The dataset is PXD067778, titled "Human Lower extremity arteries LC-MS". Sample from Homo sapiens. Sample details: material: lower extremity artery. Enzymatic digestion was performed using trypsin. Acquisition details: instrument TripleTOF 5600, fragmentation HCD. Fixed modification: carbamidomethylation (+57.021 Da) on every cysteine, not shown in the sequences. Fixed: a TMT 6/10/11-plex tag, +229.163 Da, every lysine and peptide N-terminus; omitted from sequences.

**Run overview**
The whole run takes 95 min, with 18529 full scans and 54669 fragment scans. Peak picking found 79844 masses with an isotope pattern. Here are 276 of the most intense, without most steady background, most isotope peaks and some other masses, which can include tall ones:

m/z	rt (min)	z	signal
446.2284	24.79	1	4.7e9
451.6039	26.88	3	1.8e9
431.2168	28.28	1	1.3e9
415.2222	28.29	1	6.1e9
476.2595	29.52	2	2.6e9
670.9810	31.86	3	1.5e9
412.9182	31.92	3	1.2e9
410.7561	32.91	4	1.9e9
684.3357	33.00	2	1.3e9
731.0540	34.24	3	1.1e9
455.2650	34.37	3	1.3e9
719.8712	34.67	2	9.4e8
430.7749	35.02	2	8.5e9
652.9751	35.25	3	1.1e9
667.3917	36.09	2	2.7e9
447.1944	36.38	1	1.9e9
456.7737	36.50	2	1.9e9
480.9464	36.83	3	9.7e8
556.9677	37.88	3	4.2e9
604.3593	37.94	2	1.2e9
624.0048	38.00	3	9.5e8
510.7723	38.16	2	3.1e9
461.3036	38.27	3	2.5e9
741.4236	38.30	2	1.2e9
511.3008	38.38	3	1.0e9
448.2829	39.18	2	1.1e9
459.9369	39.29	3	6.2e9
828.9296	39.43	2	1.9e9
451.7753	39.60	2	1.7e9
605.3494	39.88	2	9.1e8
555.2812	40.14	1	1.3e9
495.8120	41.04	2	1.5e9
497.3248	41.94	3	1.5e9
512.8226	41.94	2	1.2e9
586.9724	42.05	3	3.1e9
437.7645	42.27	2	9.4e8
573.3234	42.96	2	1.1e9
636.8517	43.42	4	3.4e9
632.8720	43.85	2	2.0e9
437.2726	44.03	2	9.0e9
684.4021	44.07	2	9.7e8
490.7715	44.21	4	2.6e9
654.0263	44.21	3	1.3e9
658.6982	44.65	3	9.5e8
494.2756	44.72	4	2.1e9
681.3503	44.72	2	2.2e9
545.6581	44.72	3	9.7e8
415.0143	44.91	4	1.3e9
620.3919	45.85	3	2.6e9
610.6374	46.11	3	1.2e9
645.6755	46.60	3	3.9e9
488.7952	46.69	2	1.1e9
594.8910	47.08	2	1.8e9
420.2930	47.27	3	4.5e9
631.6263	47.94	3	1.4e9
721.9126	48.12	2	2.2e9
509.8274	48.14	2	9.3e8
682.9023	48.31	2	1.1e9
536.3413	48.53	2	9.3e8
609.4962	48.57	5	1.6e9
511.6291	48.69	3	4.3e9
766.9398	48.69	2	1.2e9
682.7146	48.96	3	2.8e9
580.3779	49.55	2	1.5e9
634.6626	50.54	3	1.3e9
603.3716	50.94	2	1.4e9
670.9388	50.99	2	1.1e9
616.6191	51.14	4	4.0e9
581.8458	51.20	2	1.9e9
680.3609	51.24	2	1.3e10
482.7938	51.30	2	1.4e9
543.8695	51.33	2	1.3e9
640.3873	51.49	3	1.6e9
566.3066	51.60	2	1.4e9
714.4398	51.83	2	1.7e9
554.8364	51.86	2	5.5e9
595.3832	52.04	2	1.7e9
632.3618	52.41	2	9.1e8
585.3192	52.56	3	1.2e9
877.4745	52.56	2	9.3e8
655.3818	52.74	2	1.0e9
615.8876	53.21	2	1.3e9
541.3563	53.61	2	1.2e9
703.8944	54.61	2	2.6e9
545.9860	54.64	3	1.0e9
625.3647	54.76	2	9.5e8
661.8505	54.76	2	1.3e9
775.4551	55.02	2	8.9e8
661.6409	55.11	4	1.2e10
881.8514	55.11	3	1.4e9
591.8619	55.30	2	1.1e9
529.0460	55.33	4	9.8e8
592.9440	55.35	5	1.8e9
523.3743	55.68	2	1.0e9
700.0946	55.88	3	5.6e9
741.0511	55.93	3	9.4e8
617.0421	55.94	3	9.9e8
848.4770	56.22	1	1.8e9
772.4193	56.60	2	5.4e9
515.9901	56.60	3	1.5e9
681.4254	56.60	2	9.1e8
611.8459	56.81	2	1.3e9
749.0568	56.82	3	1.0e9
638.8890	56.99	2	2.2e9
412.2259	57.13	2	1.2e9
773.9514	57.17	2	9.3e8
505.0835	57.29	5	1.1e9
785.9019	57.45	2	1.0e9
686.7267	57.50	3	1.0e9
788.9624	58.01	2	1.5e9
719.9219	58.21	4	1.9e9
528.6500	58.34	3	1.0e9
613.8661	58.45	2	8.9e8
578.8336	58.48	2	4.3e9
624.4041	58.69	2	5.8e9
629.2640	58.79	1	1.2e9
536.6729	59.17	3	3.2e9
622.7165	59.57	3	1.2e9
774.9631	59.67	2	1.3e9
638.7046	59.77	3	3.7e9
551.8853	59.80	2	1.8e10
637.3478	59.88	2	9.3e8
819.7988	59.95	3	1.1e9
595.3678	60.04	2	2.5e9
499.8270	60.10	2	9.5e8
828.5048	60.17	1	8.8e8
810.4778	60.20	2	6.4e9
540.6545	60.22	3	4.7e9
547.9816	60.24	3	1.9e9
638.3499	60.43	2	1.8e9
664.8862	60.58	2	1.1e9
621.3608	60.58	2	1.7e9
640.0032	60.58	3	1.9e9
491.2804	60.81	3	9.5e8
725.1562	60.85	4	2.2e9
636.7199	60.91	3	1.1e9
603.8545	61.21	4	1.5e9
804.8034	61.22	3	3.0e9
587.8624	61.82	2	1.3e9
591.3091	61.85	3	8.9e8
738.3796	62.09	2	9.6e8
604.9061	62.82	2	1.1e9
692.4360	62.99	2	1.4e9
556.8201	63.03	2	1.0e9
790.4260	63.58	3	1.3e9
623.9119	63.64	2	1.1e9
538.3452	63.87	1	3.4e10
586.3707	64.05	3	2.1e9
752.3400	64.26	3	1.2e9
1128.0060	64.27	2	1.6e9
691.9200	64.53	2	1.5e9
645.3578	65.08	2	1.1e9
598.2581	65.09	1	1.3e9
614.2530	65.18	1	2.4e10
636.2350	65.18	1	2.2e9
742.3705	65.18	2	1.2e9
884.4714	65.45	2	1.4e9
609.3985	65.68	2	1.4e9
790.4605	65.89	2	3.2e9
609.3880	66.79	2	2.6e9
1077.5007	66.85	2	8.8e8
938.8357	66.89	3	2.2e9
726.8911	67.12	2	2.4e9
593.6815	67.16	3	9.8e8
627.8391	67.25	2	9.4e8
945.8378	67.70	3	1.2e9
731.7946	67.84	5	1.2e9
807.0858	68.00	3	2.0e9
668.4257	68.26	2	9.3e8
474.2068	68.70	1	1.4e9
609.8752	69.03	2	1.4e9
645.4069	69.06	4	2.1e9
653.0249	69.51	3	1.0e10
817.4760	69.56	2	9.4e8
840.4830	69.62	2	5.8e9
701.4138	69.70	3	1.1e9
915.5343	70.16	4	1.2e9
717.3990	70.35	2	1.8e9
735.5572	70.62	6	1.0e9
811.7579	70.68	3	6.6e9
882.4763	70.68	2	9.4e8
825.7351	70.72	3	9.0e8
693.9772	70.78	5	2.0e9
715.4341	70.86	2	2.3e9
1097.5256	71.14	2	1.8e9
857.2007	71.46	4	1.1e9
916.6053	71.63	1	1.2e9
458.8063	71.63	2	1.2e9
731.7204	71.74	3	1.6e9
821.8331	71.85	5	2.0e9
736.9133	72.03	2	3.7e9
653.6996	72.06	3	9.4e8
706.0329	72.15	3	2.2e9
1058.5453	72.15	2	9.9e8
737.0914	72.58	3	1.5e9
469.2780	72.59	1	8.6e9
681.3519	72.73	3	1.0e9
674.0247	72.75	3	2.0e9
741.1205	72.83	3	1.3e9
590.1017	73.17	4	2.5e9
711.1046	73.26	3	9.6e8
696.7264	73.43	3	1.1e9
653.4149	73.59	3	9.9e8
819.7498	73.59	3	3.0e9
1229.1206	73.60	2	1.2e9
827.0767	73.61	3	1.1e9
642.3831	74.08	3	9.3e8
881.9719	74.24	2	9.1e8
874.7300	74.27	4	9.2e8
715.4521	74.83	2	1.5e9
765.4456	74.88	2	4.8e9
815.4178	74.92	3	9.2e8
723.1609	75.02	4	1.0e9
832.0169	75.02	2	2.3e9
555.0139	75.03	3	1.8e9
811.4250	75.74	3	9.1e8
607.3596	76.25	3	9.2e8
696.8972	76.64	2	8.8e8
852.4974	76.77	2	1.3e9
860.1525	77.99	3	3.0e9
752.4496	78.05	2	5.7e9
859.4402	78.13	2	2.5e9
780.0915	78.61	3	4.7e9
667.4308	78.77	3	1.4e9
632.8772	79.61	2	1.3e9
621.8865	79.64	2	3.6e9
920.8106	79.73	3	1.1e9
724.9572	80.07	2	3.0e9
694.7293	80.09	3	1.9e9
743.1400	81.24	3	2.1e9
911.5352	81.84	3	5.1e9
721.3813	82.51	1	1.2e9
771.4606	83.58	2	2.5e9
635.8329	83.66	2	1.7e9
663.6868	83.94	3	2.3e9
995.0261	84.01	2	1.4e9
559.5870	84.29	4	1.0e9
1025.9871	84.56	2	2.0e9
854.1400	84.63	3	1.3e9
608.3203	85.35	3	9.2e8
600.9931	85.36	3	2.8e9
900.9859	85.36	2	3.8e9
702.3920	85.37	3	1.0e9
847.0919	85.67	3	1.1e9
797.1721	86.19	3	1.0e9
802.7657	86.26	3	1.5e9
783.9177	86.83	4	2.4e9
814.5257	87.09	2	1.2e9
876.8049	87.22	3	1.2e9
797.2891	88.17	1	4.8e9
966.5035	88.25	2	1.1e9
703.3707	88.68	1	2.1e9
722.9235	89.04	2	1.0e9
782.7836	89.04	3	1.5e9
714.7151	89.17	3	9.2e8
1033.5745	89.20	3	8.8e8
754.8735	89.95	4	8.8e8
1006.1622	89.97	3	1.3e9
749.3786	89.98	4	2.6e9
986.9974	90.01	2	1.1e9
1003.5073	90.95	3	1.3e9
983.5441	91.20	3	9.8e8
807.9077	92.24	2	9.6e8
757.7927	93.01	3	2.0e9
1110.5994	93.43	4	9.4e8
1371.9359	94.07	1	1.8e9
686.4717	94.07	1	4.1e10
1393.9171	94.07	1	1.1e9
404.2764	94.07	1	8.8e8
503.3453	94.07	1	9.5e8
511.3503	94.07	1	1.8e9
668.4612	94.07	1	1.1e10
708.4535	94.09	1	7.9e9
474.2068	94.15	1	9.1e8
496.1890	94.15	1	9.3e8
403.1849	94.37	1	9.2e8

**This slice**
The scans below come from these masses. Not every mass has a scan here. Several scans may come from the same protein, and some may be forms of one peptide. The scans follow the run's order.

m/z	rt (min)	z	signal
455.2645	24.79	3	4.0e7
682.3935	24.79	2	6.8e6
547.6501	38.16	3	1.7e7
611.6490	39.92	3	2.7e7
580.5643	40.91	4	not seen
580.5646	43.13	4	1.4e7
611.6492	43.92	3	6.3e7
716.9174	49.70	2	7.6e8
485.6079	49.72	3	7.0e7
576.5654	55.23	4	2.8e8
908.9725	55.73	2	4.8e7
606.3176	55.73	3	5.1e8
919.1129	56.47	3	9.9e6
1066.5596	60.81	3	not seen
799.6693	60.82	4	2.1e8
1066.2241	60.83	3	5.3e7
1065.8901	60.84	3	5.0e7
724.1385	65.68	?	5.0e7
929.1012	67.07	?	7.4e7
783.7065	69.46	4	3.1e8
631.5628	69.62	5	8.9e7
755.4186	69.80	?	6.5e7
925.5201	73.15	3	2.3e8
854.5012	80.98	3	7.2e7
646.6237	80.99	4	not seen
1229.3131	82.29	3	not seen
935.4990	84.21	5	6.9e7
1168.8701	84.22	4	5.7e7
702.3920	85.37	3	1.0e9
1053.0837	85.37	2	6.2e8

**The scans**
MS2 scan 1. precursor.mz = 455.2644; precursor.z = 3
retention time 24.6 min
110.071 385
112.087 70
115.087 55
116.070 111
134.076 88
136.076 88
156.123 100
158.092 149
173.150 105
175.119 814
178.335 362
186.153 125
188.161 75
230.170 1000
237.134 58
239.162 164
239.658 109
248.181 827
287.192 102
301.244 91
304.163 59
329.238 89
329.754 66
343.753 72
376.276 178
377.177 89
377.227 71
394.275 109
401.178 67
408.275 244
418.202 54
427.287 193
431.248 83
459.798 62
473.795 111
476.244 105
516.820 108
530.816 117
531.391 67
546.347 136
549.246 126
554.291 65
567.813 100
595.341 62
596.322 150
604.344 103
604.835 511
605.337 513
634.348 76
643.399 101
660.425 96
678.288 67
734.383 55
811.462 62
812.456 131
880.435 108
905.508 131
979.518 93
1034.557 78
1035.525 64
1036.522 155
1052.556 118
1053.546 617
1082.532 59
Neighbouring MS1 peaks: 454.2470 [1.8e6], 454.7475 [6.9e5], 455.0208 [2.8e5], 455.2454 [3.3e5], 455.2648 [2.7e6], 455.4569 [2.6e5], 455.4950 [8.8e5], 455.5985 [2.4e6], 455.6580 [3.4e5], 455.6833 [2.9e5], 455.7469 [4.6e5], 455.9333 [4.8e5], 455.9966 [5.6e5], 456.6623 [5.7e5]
Likeliest peptide: VKEMNER
ID confidence: very high, 99%
Also possible: none close
Assigned peaks: 112.087 -> immonium R-NH3, 158.092 -> y1-NH3, 175.119 -> y1, 230.170 -> tag ion, 301.244 -> a1, 304.163 -> y2, 329.238 -> b1, 343.753 -> b2++, 401.178 -> y3-NH3, 408.275 -> b3++, 418.202 -> y3, 473.795 -> b4++, 530.816 -> b5++, 549.246 -> y4, 595.341 -> b6++, 678.288 -> y5

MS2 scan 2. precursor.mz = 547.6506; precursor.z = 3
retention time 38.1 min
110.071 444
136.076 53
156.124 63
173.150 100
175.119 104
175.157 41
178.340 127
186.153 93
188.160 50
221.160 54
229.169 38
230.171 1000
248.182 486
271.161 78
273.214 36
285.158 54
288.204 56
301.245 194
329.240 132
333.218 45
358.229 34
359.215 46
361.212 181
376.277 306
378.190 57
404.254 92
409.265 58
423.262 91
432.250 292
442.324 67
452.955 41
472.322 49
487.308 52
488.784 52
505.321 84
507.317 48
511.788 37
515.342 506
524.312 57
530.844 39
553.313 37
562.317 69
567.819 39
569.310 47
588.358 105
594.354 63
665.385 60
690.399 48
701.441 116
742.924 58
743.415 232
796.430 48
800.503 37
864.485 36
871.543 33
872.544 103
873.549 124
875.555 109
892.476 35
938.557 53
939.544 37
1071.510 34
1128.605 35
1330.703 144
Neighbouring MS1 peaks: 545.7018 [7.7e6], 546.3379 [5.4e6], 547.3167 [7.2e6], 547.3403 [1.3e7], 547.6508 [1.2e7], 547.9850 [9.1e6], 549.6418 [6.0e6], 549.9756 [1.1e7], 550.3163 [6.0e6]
Likeliest peptide: EKEMASMK
ID confidence: high, 90%
Also possible: none close
Assigned peaks: 230.171 -> tag ion, 359.215 -> b1, 376.277 -> y1, 423.262 -> b3++, 488.784 -> b4++, 507.317 -> y2, 567.819 -> b6++, 594.354 -> y3, 665.385 -> y4, 796.430 -> y5

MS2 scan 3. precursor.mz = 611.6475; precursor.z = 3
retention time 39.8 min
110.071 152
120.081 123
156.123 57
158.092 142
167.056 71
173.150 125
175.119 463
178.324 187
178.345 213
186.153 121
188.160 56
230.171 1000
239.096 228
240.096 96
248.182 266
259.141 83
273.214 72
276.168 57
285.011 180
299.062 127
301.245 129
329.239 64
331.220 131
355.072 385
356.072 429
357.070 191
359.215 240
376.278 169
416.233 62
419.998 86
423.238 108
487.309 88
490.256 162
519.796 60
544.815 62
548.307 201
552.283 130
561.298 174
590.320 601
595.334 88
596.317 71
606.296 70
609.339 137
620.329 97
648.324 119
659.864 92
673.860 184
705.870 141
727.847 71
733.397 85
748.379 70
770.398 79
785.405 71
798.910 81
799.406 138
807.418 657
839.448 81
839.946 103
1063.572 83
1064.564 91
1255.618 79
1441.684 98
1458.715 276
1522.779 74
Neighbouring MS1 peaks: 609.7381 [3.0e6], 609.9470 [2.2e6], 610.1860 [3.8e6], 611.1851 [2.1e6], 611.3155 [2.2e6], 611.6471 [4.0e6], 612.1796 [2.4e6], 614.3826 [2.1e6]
Likeliest peptide: EMASM[Oxidation]KEEFTR
ID confidence: very high, 99%
Also possible: none close
Assigned peaks: 120.081 -> immonium F, 158.092 -> y1-NH3, 175.119 -> y1, 230.171 -> tag ion, 259.141 -> y2-NH3, 276.168 -> y2, 331.220 -> a1, 359.215 -> b1, 423.238 -> y3, 490.256 -> b2, 519.796 -> y6++, 552.283 -> y4, 561.298 -> b3, 590.320 -> precursor-CH4SO+++, 620.329 -> a4, 648.324 -> b4, 1255.618 -> y8-NH3

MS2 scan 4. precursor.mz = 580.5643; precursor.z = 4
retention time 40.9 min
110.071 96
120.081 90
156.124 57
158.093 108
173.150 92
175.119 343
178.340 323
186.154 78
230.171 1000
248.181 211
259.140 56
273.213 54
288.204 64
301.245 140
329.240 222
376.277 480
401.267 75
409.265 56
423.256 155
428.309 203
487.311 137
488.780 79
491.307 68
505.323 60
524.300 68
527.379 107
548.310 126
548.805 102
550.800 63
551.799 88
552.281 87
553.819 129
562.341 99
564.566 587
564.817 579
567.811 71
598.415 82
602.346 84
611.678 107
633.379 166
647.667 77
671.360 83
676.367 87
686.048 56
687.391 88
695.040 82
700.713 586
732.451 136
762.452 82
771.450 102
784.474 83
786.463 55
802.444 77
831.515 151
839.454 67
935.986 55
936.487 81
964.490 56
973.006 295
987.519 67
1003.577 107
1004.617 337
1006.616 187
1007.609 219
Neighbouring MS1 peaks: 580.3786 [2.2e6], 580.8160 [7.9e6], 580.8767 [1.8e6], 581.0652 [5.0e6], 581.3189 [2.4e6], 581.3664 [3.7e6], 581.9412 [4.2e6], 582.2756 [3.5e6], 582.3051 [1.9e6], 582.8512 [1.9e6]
Relative to scan 2, this peptide measures about 678.30 Da heavier. Recurring here: that scan's b3++, b4++ and b6++.
Likeliest peptide: EKEMASM[Oxidation]KEEFTR
ID confidence: high, 90%
Also possible: none close
Assigned peaks: 120.081 -> immonium F, 158.093 -> y1-NH3, 175.119 -> y1, 230.171 -> tag ion, 259.140 -> y2-NH3, 423.256 -> b3++, 488.780 -> b4++, 524.300 -> b5++, 552.281 -> y4, 564.566 -> precursor-CH4SO++++, 564.817 -> precursor-CH4SO++++ 13C, 567.811 -> b6++
Probable co-eluting peptide: VVVAADK (2+), giving 376.277 -> y1, 428.309 -> b2, 491.307 -> y2, 527.379 -> b3, 562.341 -> y3, 598.415 -> b4, 633.379 -> y4, 732.451 -> y5, 784.474 -> b6, 831.515 -> y6

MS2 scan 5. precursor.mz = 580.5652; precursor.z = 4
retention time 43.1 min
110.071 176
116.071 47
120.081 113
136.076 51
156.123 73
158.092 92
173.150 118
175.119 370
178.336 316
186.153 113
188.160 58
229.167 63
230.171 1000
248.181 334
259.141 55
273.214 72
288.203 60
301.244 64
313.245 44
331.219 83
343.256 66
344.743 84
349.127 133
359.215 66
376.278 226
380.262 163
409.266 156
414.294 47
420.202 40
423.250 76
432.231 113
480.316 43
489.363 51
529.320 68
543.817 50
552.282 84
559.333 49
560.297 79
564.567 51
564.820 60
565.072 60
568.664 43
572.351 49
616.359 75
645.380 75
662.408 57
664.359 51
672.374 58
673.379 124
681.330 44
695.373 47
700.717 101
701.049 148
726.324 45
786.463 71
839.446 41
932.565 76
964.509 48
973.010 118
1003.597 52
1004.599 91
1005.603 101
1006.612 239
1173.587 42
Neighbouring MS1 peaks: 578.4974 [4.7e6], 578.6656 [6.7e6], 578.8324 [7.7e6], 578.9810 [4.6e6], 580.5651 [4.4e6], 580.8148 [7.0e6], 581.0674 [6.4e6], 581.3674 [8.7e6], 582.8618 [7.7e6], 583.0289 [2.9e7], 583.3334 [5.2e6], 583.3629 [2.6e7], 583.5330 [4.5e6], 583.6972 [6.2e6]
Relative to scan 3, this peptide measures about 486.31 Da heavier. Recurring here: scan 3's b1, y1 and y4.
Likeliest peptide: EKEM[Oxidation]ASMKEEFTR
ID confidence: moderate, 65%
Also possible: EKEMASM[Oxidation]KEEFTR (very low, 25%)
Assigned peaks (first sequence): 120.081 -> immonium F, 158.092 -> y1-NH3, 175.119 -> y1, 230.171 -> tag ion, 259.141 -> y2-NH3, 331.219 -> a1, 359.215 -> b1, 552.282 -> y4, 564.567 -> precursor-CH4SO++++, 564.820 -> precursor-CH4SO++++ 13C, 565.072 -> precursor-CH4SO++++ 13C2, 664.359 -> y9++, 681.330 -> y5

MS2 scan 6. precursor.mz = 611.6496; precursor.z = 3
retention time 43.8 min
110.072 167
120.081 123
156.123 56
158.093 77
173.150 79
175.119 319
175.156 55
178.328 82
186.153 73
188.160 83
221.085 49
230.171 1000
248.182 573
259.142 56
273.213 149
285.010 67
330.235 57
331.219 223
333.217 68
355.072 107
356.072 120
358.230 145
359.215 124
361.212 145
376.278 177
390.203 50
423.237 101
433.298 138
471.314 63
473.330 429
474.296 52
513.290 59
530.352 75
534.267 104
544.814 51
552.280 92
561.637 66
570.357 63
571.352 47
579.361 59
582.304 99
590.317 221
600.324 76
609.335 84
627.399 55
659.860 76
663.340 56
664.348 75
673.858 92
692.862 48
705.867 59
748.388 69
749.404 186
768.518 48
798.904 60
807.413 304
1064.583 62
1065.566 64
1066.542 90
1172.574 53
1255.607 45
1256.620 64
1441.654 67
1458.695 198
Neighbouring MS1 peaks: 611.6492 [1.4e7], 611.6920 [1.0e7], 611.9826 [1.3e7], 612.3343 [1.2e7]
The same precursor as scan 3, but 4 min later. A modification may sit on another residue here, which would move the fragments between the two sites. Recurring here: that scan's b1, y1, y3 and y4.
Likeliest peptide: EM[Oxidation]ASMKEEFTR
ID confidence: moderate, 80%
Also possible: EMASM[Oxidation]KEEFTR (very low, 20%)
Assigned peaks (first sequence): 120.081 -> immonium F, 158.093 -> y1-NH3, 175.119 -> y1, 230.171 -> tag ion, 259.142 -> y2-NH3, 331.219 -> a1, 359.215 -> b1, 423.237 -> y3, 513.290 -> b3-CH4SO, 534.267 -> y4-H2O, 552.280 -> y4, 590.317 -> precursor-CH4SO+++, 600.324 -> b4-CH4SO, 664.348 -> y9++

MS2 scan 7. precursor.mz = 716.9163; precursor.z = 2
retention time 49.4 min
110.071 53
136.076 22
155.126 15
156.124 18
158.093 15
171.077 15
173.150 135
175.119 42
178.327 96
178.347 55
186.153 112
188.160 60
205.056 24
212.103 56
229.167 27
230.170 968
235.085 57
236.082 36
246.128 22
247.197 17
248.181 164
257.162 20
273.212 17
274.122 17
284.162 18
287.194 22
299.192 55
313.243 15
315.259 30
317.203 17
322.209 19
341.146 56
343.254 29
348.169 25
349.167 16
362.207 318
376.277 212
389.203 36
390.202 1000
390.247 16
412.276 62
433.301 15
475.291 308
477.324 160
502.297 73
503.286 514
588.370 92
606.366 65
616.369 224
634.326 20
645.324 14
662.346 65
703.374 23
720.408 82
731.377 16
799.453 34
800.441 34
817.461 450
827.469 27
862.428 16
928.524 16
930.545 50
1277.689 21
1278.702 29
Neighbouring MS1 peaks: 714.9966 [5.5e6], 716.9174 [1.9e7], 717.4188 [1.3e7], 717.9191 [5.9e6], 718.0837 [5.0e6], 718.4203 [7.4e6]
Likeliest peptide: CIIPNETK
ID confidence: low, 50%
Also possible: CLIPNETK (low, 50%)
Assigned peaks (first sequence): 212.103 -> internal PN, 230.170 -> tag ion, 341.146 -> internal PNE, 362.207 -> a1, 376.277 -> y1, 390.202 -> b1, 475.291 -> a2, 477.324 -> y2, 503.286 -> b2, 588.370 -> a3, 606.366 -> y3, 616.369 -> b3, 720.408 -> y4, 799.453 -> y5-H2O, 800.441 -> y5-NH3, 817.461 -> y5, 827.469 -> b5, 930.545 -> y6

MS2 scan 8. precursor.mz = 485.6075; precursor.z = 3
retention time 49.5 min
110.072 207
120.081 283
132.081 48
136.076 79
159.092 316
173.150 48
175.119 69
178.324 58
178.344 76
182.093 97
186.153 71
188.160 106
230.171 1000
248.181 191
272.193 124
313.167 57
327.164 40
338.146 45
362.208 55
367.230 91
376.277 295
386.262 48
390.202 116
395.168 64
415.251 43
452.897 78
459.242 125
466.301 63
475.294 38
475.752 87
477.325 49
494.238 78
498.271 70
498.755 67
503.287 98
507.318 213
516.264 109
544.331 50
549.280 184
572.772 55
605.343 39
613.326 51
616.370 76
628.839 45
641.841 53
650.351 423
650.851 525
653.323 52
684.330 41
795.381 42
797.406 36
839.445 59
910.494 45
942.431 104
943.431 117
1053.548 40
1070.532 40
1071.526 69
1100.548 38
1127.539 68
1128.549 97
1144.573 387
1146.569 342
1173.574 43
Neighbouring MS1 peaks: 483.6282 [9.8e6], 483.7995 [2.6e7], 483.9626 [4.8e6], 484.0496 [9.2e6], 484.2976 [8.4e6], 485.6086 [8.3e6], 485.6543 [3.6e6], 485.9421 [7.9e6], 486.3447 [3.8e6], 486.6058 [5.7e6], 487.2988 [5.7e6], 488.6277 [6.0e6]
Likeliest peptide: CIIPNETK + a sodium ion in place of a proton (+21.982 Da) (site open)
ID confidence: very low, 20%
Also possible: CLIPNETK plus a sodium ion in place of a proton (+21.982 Da), site not determined (very low, 20%)
Assigned peaks (first sequence): 230.171 -> tag ion, 362.208 -> a1, 376.277 -> y1, 390.202 -> b1, 475.294 -> a2, 477.325 -> y2, 503.287 -> b2, 616.370 -> b3, 839.445 -> y5

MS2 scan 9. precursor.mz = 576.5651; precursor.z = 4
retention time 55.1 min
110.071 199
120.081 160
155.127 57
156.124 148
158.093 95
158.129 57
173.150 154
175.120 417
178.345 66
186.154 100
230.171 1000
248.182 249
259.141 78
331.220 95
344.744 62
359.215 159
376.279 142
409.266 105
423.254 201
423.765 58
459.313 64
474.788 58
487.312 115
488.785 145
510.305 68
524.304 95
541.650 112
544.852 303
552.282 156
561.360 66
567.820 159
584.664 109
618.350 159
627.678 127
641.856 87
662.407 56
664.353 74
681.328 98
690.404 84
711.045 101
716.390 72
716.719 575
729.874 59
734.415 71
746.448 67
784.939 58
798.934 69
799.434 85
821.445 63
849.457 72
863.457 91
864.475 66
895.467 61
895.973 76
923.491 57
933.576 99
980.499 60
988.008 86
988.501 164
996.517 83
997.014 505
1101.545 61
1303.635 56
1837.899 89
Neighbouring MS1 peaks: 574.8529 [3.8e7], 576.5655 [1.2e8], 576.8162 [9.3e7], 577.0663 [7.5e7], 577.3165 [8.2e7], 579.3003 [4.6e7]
Compared with scan 4, this peptide measures about 16.00 Da lighter. Recurring here: that scan's b4++, b5++, b6++, y1 and y4.
Likeliest peptide: EKEMASMKEEFTR
ID confidence: very high, 99%
Also possible: none close
Assigned peaks: 120.081 -> immonium F, 158.093 -> y1-NH3, 175.120 -> y1, 230.171 -> tag ion, 259.141 -> y2-NH3, 331.220 -> a1, 359.215 -> b1, 488.785 -> b4++, 524.304 -> b5++, 541.650 -> b8+++, 552.282 -> y4, 567.820 -> b6++, 584.664 -> b9+++, 618.350 -> internal KEM, 627.678 -> b10+++, 664.353 -> y9++, 681.328 -> y5, 729.874 -> y10++

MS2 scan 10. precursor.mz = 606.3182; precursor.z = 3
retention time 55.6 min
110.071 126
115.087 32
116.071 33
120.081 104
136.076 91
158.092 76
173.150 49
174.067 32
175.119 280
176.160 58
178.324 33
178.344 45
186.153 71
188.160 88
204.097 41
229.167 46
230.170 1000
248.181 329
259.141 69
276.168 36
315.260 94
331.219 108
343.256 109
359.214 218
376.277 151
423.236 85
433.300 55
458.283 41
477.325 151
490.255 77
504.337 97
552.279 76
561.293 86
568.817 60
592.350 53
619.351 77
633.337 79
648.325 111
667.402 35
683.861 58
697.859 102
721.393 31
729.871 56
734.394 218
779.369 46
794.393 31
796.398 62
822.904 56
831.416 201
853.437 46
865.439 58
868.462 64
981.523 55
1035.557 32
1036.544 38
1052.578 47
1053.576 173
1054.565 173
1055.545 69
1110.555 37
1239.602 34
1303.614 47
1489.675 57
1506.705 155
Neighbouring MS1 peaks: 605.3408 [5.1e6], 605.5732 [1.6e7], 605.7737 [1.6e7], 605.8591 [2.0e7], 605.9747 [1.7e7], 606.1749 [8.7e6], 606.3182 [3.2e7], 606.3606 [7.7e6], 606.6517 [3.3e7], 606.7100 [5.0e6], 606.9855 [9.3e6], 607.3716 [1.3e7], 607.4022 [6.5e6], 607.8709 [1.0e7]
Relative to scan 3, the neutral mass is about 15.99 Da lighter. Shared peaks include that scan's b1, b2, b3, b4, y1, y2, y3 and y4.
Likeliest peptide: EMASMKEEFTR
ID confidence: very high, 99%
Also possible: none close
Assigned peaks: 120.081 -> immonium F, 158.092 -> y1-NH3, 175.119 -> y1, 230.170 -> tag ion, 259.141 -> y2-NH3, 276.168 -> y2, 331.219 -> a1, 359.214 -> b1, 423.236 -> y3, 490.255 -> b2, 552.279 -> y4, 561.293 -> b3, 568.817 -> b6++, 633.337 -> b7++, 648.325 -> b4, 697.859 -> b8++, 729.871 -> y10++, 779.369 -> b5

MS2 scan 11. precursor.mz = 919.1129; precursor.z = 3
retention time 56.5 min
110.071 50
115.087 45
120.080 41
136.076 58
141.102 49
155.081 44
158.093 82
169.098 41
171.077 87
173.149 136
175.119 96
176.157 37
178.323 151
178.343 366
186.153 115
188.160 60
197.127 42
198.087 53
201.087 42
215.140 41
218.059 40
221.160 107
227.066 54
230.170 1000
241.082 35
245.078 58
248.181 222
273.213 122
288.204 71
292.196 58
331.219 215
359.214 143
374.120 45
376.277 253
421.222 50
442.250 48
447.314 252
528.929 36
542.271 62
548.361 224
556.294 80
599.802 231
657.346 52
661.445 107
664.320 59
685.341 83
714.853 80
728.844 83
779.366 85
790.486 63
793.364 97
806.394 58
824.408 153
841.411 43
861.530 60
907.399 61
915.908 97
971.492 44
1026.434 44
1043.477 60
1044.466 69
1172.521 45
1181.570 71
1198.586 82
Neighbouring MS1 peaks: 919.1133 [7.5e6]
Likeliest peptide: EM[Oxidation]NERLEDEEEMNAELTAK
ID confidence: low, 50%
Also possible: EMNERLEDEEEM[Oxidation]NAELTAK (low, 40%)
Assigned peaks (first sequence): 230.170 -> tag ion, 331.219 -> a1, 359.214 -> b1, 376.277 -> y1, 442.250 -> b2-CH4SO, 447.314 -> y2, 548.361 -> y3, 556.294 -> b3-CH4SO, 661.445 -> y4, 685.341 -> b4-CH4SO, 790.486 -> y5, 861.530 -> y6, 1198.586 -> b8-CH4SO

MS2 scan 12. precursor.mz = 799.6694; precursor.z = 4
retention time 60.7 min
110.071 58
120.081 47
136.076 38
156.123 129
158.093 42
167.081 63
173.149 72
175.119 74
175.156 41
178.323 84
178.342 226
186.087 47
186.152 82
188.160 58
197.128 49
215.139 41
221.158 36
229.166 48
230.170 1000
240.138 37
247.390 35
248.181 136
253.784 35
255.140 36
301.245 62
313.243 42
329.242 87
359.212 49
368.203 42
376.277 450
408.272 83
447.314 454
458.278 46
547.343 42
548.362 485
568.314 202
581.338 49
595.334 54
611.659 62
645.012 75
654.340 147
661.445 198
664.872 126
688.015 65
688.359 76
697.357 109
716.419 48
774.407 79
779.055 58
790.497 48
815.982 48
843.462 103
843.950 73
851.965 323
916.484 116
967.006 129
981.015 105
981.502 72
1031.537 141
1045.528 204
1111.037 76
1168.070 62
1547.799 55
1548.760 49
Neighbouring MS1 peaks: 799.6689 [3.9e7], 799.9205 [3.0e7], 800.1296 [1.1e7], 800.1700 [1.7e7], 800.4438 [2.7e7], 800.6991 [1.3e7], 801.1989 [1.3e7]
Compared with scan 1, this peptide measures about 1831.88 Da heavier. Shared peaks include that scan's b1, b3++ and b6++.
Likeliest peptide: VKEMNERLEDEEEMNAELTAK
ID confidence: very high, 99%
Also possible: none close
Assigned peaks: 158.093 -> internal NA-CO, 186.087 -> internal NA, 197.128 -> internal LT-H2O, 215.139 -> internal LT, 230.170 -> tag ion, 301.245 -> a1, 329.242 -> b1, 376.277 -> y1, 408.272 -> b3++, 447.314 -> y2, 548.362 -> y3, 568.314 -> b10+++, 595.334 -> b6++, 654.340 -> b12+++, 661.445 -> y4, 664.872 -> b7-NH3++, 697.357 -> b13+++, 779.055 -> b15+++, 790.497 -> y5, 843.462 -> b10-NH3++, 851.965 -> b10++, 916.484 -> b11++, 981.015 -> b12++, 1045.528 -> b13++, 1111.037 -> b14++, 1168.070 -> b15++

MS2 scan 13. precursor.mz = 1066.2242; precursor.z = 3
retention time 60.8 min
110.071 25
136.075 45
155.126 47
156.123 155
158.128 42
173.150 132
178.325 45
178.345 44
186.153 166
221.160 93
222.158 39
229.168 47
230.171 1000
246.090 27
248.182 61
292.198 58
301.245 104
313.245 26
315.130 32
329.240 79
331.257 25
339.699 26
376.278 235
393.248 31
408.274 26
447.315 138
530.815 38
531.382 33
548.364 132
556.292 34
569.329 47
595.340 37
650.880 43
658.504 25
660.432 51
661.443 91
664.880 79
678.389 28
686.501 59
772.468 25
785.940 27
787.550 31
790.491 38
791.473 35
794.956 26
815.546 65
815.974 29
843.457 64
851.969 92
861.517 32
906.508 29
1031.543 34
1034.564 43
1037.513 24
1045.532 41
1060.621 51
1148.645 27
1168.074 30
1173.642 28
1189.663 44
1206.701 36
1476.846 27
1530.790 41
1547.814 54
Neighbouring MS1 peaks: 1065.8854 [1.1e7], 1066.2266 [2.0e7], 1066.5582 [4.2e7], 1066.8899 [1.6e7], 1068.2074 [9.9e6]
Likeliest peptide: VKEMNERLEDEEEMNAELTAK with an M+1 precursor
ID confidence: very high, 99%
Also possible: none close
Assigned peaks: 230.171 -> tag ion, 301.245 -> a1, 315.130 -> internal NAE, 329.240 -> b1, 376.278 -> y1, 408.274 -> b3++, 447.315 -> y2, 530.815 -> b5++, 548.364 -> y3, 595.340 -> b6++, 658.504 -> a2, 661.443 -> y4, 664.880 -> b7-NH3++, 686.501 -> b2, 785.940 -> b9-NH3++, 787.550 -> a3, 790.491 -> y5, 815.546 -> b3, 843.457 -> b10-NH3++, 851.969 -> b10++, 1045.532 -> b13++, 1060.621 -> b5, 1168.074 -> b15++, 1189.663 -> b6

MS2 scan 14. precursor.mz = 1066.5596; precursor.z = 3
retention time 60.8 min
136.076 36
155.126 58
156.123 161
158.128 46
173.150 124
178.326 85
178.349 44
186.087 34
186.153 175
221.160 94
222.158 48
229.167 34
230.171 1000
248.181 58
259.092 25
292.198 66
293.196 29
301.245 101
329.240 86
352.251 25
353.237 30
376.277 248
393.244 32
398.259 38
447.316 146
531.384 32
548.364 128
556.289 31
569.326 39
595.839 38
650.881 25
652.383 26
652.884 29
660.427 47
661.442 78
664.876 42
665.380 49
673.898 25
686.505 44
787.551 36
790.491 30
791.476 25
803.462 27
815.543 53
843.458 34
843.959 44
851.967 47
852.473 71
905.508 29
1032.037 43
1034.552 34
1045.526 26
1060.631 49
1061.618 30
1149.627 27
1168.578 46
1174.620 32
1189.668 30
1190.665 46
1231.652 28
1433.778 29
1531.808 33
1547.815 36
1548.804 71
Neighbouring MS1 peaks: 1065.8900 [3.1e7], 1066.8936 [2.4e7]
Likeliest peptide: VKEMNERLEDEEEMNAELTAK with an M+2 precursor
ID confidence: high, 95%
Also possible: none close
Assigned peaks: 230.171 -> tag ion, 301.245 -> a1, 329.240 -> b1, 376.277 -> y1, 447.316 -> y2, 548.364 -> y3, 661.442 -> y4, 664.876 -> b7-NH3++, 665.380 -> b7-NH3++ 13C, 686.505 -> b2, 787.551 -> a3, 790.491 -> y5, 815.543 -> b3, 843.458 -> b10-NH3++, 843.959 -> b10-NH3++ 13C, 851.967 -> b10++, 852.473 -> b10++ 13C, 1045.526 -> b13++, 1060.631 -> b5, 1189.668 -> b6, 1190.665 -> b6 13C

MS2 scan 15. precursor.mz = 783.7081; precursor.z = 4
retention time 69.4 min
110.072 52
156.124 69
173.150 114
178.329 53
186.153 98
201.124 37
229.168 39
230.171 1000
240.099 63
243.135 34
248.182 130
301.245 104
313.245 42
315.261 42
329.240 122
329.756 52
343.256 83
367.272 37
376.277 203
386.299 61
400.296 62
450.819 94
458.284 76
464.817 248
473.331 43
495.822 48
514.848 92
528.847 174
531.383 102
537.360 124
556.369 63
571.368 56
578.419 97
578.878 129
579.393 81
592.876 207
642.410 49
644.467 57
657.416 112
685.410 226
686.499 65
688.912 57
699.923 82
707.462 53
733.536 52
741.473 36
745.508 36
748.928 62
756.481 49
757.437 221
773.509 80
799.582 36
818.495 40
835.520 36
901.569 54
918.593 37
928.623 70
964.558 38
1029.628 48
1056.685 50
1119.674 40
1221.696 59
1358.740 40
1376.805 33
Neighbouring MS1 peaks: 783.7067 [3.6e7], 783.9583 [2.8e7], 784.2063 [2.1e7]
Likeliest peptide: VKLEQQVDDLEGSLEQEKK
ID confidence: very high, 99%
Also possible: none close
Assigned peaks: 230.171 -> tag ion, 301.245 -> a1, 329.240 -> b1, 367.272 -> y2++, 376.277 -> y1, 400.296 -> b3++, 464.817 -> b4++, 495.822 -> y4++, 528.847 -> b5++, 592.876 -> b6++, 642.410 -> b7++, 686.499 -> b2, 688.912 -> y8++, 699.923 -> b8++, 733.536 -> y2, 748.928 -> b9-NH3++, 757.437 -> b9++, 799.582 -> b3, 928.623 -> b4, 1056.685 -> b5, 1119.674 -> y5

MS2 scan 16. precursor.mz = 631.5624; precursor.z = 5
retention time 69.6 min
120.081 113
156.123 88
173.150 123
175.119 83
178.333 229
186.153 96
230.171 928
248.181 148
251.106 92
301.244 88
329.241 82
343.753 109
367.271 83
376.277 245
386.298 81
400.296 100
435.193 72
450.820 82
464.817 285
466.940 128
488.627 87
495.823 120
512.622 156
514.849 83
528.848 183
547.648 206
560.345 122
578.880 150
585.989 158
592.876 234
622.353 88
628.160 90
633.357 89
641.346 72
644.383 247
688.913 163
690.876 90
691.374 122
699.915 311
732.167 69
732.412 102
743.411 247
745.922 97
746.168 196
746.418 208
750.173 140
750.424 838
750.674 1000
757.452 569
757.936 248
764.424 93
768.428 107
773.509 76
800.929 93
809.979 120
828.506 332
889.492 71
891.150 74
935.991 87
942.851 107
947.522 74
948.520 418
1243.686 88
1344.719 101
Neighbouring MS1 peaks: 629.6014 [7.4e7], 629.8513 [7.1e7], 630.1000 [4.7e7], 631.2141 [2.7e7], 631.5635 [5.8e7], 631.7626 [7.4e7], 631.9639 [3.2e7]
Compared with scan 15, the neutral mass is about 21.97 Da heavier. The peaks in common include scan 15's b3++, b4++, b5++, b6++, y1, y2++, y4++ and y8++. Shifted by that mass, divided by the ion's charge: scan 15's b9++ to 768.428.
Likeliest peptide: VKLEQQVDDLEGSLEQEKK with a sodium ion in place of a proton (+21.982 Da); the site is not settled
ID confidence: high, 90%
Also possible: none close
Assigned peaks: 230.171 -> tag ion, 301.244 -> a1, 329.241 -> b1, 343.753 -> b2++, 367.271 -> y2++, 376.277 -> y1, 400.296 -> b3++, 464.817 -> b4++, 495.823 -> y4++, 528.848 -> b5++, 560.345 -> y5++, 585.989 -> y11+++, 592.876 -> b6++, 628.160 -> precursor-NH3^5, 688.913 -> y8++, 768.428 -> b9++, 809.979 -> y10++, 889.492 -> b11++, 935.991 -> y12++

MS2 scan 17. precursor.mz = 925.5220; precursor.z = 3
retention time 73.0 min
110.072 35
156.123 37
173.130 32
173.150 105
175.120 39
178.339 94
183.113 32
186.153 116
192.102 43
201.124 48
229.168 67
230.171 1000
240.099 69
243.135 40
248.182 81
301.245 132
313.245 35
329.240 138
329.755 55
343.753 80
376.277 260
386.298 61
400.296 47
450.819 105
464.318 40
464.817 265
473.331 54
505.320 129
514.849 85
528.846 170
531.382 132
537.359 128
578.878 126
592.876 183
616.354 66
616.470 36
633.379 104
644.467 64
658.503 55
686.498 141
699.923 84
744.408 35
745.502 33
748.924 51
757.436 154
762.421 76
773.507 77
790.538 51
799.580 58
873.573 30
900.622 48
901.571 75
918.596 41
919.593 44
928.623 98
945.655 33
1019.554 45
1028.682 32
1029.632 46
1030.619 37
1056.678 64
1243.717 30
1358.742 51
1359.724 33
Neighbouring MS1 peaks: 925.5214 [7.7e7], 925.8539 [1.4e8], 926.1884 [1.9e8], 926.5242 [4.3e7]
Against scan 15, this peptide measures about 357.26 Da lighter. Shared peaks include scan 15's b4, b4++, b5, b5++, b6++, b8++, b9++ and y1. Shifted by that mass: that scan's y5 to 762.421 (y4 here).
Likeliest peptide: VKLEQQVDDLEGSLEQEK
ID confidence: very high, 99%
Also possible: none close
Assigned peaks: 173.130 -> internal SL-CO, 183.113 -> internal SL-H2O, 201.124 -> internal SL, 230.171 -> tag ion, 243.135 -> internal LE, 301.245 -> a1, 329.240 -> b1, 343.753 -> b2++, 376.277 -> y1, 400.296 -> b3++, 464.817 -> b4++, 505.320 -> y2, 528.846 -> b5++, 592.876 -> b6++, 616.354 -> y3-NH3, 633.379 -> y3, 658.503 -> a2, 686.498 -> b2, 699.923 -> b8++, 744.408 -> y4-H2O, 748.924 -> b9-NH3++, 757.436 -> b9++, 762.421 -> y4, 799.580 -> b3, 928.623 -> b4, 1019.554 -> y7, 1056.678 -> b5

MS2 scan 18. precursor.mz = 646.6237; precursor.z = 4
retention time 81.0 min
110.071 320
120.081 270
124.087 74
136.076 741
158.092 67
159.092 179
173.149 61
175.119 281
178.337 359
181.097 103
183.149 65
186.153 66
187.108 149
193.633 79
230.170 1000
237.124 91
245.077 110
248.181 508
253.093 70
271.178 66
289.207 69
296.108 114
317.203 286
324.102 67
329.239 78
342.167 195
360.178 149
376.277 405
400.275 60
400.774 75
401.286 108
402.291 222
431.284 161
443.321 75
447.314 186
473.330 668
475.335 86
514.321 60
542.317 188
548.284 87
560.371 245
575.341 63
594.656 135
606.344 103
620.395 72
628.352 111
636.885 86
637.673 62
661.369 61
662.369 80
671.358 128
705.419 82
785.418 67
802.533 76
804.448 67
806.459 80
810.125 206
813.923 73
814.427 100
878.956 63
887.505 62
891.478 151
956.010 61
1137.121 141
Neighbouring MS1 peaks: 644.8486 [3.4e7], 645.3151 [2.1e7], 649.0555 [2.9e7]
Likeliest peptide: VKNLTEEMAGLDEIIAK, carrying a sodium ion in place of a proton (+21.982 Da) at an undetermined site
ID confidence: low, 40%
Also possible: none close
Assigned peaks: 230.170 -> tag ion, 329.239 -> b1, 376.277 -> y1, 400.774 -> b3++, 447.314 -> y2, 636.885 -> b7++, 785.418 -> y12++, 802.533 -> y5, 891.478 -> b12++, 956.010 -> b13++

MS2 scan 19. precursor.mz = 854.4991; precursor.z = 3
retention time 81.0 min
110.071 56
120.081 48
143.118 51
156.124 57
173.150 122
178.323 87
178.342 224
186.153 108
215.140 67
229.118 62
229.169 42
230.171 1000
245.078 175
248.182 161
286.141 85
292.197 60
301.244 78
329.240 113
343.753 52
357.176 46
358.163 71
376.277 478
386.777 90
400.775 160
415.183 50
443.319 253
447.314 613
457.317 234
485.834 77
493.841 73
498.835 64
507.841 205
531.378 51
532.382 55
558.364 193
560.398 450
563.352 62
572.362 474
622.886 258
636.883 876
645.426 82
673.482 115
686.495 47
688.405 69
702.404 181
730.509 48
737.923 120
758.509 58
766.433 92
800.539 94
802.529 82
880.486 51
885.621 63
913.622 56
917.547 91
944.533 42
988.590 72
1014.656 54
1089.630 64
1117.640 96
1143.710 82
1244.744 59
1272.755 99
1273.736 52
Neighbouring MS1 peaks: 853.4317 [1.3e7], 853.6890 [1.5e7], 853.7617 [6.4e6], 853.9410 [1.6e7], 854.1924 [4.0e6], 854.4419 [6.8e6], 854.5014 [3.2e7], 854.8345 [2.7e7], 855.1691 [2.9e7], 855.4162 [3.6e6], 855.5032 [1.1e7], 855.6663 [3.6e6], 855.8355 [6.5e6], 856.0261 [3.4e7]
Likeliest peptide: VKNLTEEMAGLDEIIAK
ID confidence: very high, 99%
Also possible: none close
Assigned peaks: 215.140 -> internal LT, 229.118 -> internal LD, 230.171 -> tag ion, 245.078 -> internal DE, 286.141 -> internal GLD, 301.244 -> a1, 329.240 -> b1, 343.753 -> b2++, 357.176 -> internal AGLD, 358.163 -> internal LDE, 376.277 -> y1, 400.775 -> b3++, 415.183 -> internal GLDE, 447.314 -> y2, 457.317 -> b4++, 498.835 -> b5-H2O++, 507.841 -> b5++, 560.398 -> y3, 563.352 -> b6-H2O++, 572.362 -> b6++, 636.883 -> b7++, 673.482 -> y4, 686.495 -> b2, 702.404 -> b8++, 737.923 -> b9++, 766.433 -> b10++, 800.539 -> b3, 802.529 -> y5, 880.486 -> b12++, 913.622 -> b4, 917.547 -> y6, 1143.710 -> b6, 1272.755 -> b7

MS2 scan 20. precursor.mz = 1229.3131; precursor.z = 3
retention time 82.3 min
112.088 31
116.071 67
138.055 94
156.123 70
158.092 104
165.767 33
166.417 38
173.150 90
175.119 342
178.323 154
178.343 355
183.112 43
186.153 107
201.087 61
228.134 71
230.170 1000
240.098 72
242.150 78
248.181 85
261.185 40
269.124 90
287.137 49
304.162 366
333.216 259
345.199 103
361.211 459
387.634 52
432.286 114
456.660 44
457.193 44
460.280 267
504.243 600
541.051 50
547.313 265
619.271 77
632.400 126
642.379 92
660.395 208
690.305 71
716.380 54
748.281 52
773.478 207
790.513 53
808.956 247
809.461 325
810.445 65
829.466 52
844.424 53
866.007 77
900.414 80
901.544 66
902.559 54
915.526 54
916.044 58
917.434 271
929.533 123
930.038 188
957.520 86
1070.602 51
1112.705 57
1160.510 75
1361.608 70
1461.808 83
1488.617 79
Likeliest peptide: MVSLLQEKNDLQLQVQAEQDNLADAEER
ID confidence: very high, 99%
Also possible: none close
Assigned peaks: 112.088 -> immonium R-NH3, 158.092 -> y1-NH3, 175.119 -> y1, 201.087 -> internal AE, 228.134 -> internal QV, 230.170 -> tag ion, 242.150 -> internal LQ, 287.137 -> y2-NH3, 304.162 -> y2, 333.216 -> a1, 361.211 -> b1, 432.286 -> a2, 460.280 -> b2, 504.243 -> y4, 547.313 -> b3, 619.271 -> y5, 632.400 -> a4, 642.379 -> b4-H2O, 660.395 -> b4, 690.305 -> y6, 716.380 -> internal EKND, 773.478 -> b5, 808.956 -> b10++, 809.461 -> b10++ 13C, 900.414 -> y8-NH3, 901.544 -> b6, 917.434 -> y8, 929.533 -> b12++, 930.038 -> b12++ 13C, 1160.510 -> y10

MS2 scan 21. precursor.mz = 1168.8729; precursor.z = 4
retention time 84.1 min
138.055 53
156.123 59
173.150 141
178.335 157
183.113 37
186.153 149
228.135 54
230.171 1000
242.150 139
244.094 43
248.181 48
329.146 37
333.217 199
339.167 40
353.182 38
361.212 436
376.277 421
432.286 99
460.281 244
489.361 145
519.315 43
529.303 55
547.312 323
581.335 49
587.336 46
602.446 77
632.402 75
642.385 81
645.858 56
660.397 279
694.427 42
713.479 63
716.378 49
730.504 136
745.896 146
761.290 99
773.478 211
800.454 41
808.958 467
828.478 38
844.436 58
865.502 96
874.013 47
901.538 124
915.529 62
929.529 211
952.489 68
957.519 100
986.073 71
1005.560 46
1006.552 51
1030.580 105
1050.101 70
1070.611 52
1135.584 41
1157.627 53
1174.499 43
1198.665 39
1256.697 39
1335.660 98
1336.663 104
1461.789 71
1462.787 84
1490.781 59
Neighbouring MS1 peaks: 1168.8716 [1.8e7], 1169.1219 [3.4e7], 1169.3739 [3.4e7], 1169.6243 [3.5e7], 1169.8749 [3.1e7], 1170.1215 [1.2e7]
Compared with scan 20, the neutral mass is about 986.55 Da heavier. Recurring here: that scan's b1, b2, b3, b4, b5, b6, b10++ and b12++. Moved by the same mass: that scan's y4 to 1490.781 (y10 here).
Likeliest peptide: MVSLLQEKNDLQLQVQAEQDNLADAEERCDQLIK
ID confidence: very high, 99%
Also possible: none close
Assigned peaks: 228.135 -> internal QV, 230.171 -> tag ion, 242.150 -> internal LQ, 244.094 -> internal QD, 329.146 -> internal QAE, 333.217 -> a1, 361.212 -> b1, 376.277 -> y1, 432.286 -> a2, 460.281 -> b2, 489.361 -> y2, 519.315 -> a3, 529.303 -> b3-H2O, 547.312 -> b3, 581.335 -> y7++, 587.336 -> internal KND, 602.446 -> y3, 632.402 -> a4, 642.385 -> b4-H2O, 645.858 -> y8++, 660.397 -> b4, 694.427 -> b8++, 713.479 -> y4-NH3, 716.378 -> internal EKND, 730.504 -> y4, 745.896 -> y10++, 773.478 -> b5, 808.958 -> b10++, 865.502 -> b11++, 901.538 -> b6, 929.529 -> b12++, 952.489 -> y14++, 986.073 -> b13++, 1005.560 -> y6, 1030.580 -> b7, 1050.101 -> b14++, 1490.781 -> y10

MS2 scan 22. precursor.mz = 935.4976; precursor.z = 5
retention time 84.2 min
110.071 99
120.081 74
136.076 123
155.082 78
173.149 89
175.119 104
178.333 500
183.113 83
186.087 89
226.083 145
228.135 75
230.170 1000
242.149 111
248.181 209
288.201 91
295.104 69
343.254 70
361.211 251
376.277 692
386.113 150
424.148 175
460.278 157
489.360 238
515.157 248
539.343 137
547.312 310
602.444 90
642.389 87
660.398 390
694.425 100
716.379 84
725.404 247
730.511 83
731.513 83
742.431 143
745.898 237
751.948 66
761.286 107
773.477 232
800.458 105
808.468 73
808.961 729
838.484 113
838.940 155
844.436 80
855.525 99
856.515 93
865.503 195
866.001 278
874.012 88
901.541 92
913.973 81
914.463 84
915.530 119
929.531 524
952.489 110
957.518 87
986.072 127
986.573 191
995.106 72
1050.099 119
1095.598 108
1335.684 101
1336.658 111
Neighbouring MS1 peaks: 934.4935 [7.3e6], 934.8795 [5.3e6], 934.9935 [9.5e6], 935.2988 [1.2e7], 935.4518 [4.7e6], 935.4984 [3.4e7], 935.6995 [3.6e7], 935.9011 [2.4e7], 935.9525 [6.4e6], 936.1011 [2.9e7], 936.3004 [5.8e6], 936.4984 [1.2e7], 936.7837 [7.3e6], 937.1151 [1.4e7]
Likeliest peptide: MVSLLQEKNDLQLQVQAEQDNLADAEERCDQLIK with an M+1 precursor
ID confidence: high, 85%
Also possible: MVSLLQEKNDLQLQVQAEQ[Deamidated]DNLADAEERCDQLIK (very low, 5%); MVSLLQEKNDLQLQVQ[Deamidated]AEQDNLADAEERCDQLIK (very low, 5%)
Assigned peaks (first sequence): 228.135 -> internal QV, 230.170 -> tag ion, 242.149 -> internal LQ, 361.211 -> b1, 376.277 -> y1, 460.278 -> b2, 489.360 -> y2, 547.312 -> b3, 602.444 -> y3, 642.389 -> b4-H2O, 660.398 -> b4, 694.425 -> b8++, 716.379 -> internal EKND, 730.511 -> y4, 731.513 -> y4 13C, 745.898 -> y10++, 773.477 -> b5, 808.961 -> b10++, 865.503 -> b11++, 866.001 -> b11++ 13C, 901.541 -> b6, 929.531 -> b12++, 952.489 -> y14++, 986.072 -> b13++, 986.573 -> b13++ 13C, 1050.099 -> b14++

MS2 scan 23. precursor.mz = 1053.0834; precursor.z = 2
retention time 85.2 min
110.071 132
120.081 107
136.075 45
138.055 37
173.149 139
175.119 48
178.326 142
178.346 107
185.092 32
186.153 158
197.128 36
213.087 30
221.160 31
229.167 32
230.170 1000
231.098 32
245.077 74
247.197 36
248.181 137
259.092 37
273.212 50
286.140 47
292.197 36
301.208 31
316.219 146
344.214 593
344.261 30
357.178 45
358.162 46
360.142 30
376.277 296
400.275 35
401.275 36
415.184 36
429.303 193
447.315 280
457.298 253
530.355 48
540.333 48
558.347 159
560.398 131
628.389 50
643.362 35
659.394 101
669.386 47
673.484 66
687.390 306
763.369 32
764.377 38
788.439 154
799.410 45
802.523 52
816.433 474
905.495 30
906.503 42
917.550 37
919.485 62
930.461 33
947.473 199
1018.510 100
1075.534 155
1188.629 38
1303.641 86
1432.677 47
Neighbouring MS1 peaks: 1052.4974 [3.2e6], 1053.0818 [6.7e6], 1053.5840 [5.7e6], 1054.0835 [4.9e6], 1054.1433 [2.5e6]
Compared with scan 19, this peptide measures about 456.32 Da lighter. The peaks in common include that scan's y1, y2, y3, y4, y5 and y6. Moved by the same mass: that scan's b3 to 344.214 (b1 here), b4 to 457.298 (b2 here), b6 to 687.390 (b4 here), b7 to 816.433 (b5 here).
Likeliest peptide: NLTEEMAGLDEIIAK
ID confidence: very high, 99%
Also possible: none close
Assigned peaks: 213.087 -> internal TE-H2O, 230.170 -> tag ion, 231.098 -> internal TE, 245.077 -> internal DE, 259.092 -> internal EE, 286.140 -> internal GLD, 316.219 -> a1, 344.214 -> b1, 357.178 -> internal AGLD, 358.162 -> internal LDE, 360.142 -> internal TEE, 376.277 -> y1, 415.184 -> internal GLDE, 429.303 -> a2, 447.315 -> y2, 457.298 -> b2, 530.355 -> a3, 540.333 -> b3-H2O, 558.347 -> b3, 560.398 -> y3, 659.394 -> a4, 673.484 -> y4, 687.390 -> b4, 788.439 -> a5, 799.410 -> b5-NH3, 802.523 -> y5, 816.433 -> b5, 917.550 -> y6, 947.473 -> b6, 1018.510 -> b7, 1075.534 -> b8, 1303.641 -> b10, 1432.677 -> b11

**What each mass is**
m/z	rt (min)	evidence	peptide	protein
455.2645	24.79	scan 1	VKEMNER	MYH7 (or a close relative)
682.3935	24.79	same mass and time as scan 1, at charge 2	VKEMNER	MYH7 (or a close relative)
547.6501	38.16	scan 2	EKEMASMK	MYH7
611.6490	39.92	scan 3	EMASM[Oxidation]KEEFTR	MYH7
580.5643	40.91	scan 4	EKEMASM[Oxidation]KEEFTR	MYH7
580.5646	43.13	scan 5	EKEM[Oxidation]ASMKEEFTR (site uncertain)	MYH7
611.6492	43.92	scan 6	EM[Oxidation]ASMKEEFTR (site uncertain)	MYH7
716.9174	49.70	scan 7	CIIPNETK (I or L uncertain)	MYH7 (or a close relative)
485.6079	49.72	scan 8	CIIPNETK with a sodium ion in place of a proton (+21.982 Da); the site is not settled (only a guess)	MYH7 (or a close relative), if the peptide is right
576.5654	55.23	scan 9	EKEMASMKEEFTR	MYH7
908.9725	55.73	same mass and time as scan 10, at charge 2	EMASMKEEFTR	MYH7
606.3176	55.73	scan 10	EMASMKEEFTR	MYH7
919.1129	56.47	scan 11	EM[Oxidation]NERLEDEEEMNAELTAK (site uncertain)	MYH7 (or a close relative)
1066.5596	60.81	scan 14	VKEMNERLEDEEEMNAELTAK with an M+2 precursor	MYH7 (or a close relative)
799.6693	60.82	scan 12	VKEMNERLEDEEEMNAELTAK	MYH7 (or a close relative)
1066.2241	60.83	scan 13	VKEMNERLEDEEEMNAELTAK with an M+1 precursor	MYH7 (or a close relative)
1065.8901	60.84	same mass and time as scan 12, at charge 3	VKEMNERLEDEEEMNAELTAK	MYH7 (or a close relative)
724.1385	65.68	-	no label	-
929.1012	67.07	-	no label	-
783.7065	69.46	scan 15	VKLEQQVDDLEGSLEQEKK	MYH7 (or a close relative)
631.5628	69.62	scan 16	VKLEQQVDDLEGSLEQEKK with a sodium ion in place of a proton (+21.982 Da) (unlocalised)	MYH7 (or a close relative)
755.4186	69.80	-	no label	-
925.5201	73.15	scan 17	VKLEQQVDDLEGSLEQEK	MYH7 (or a close relative)
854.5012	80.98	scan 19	VKNLTEEMAGLDEIIAK	MYH7 (or a close relative)
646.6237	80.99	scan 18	VKNLTEEMAGLDEIIAK plus a sodium ion in place of a proton (+21.982 Da), site not determined (only a guess)	MYH7 (or a close relative), if the peptide is right
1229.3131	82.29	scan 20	MVSLLQEKNDLQLQVQAEQDNLADAEER	MYH7
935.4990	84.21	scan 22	MVSLLQEKNDLQLQVQAEQDNLADAEERCDQLIK with an M+1 precursor	MYH7
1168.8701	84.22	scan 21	MVSLLQEKNDLQLQVQAEQDNLADAEERCDQLIK	MYH7
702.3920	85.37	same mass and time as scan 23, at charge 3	NLTEEMAGLDEIIAK	MYH7 (or a close relative)
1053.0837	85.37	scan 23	NLTEEMAGLDEIIAK	MYH7 (or a close relative)

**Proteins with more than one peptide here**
- Scans 1, 2, 3, 4, 5, 6, 7, 9, 10, 11, 12, 13, 14, 15, 16, 17, 19, 20, 21, 22 and 23: 13 peptides of Myosin-7 (MYH7, P12883). These scans cover residues 672-679, 846-858, 877-910, 919-939, 975-991 and 1025-1043 of its 1935 residues. 8 of the peptides could also come from a close relative. Scans 8 and 18 may belong here too.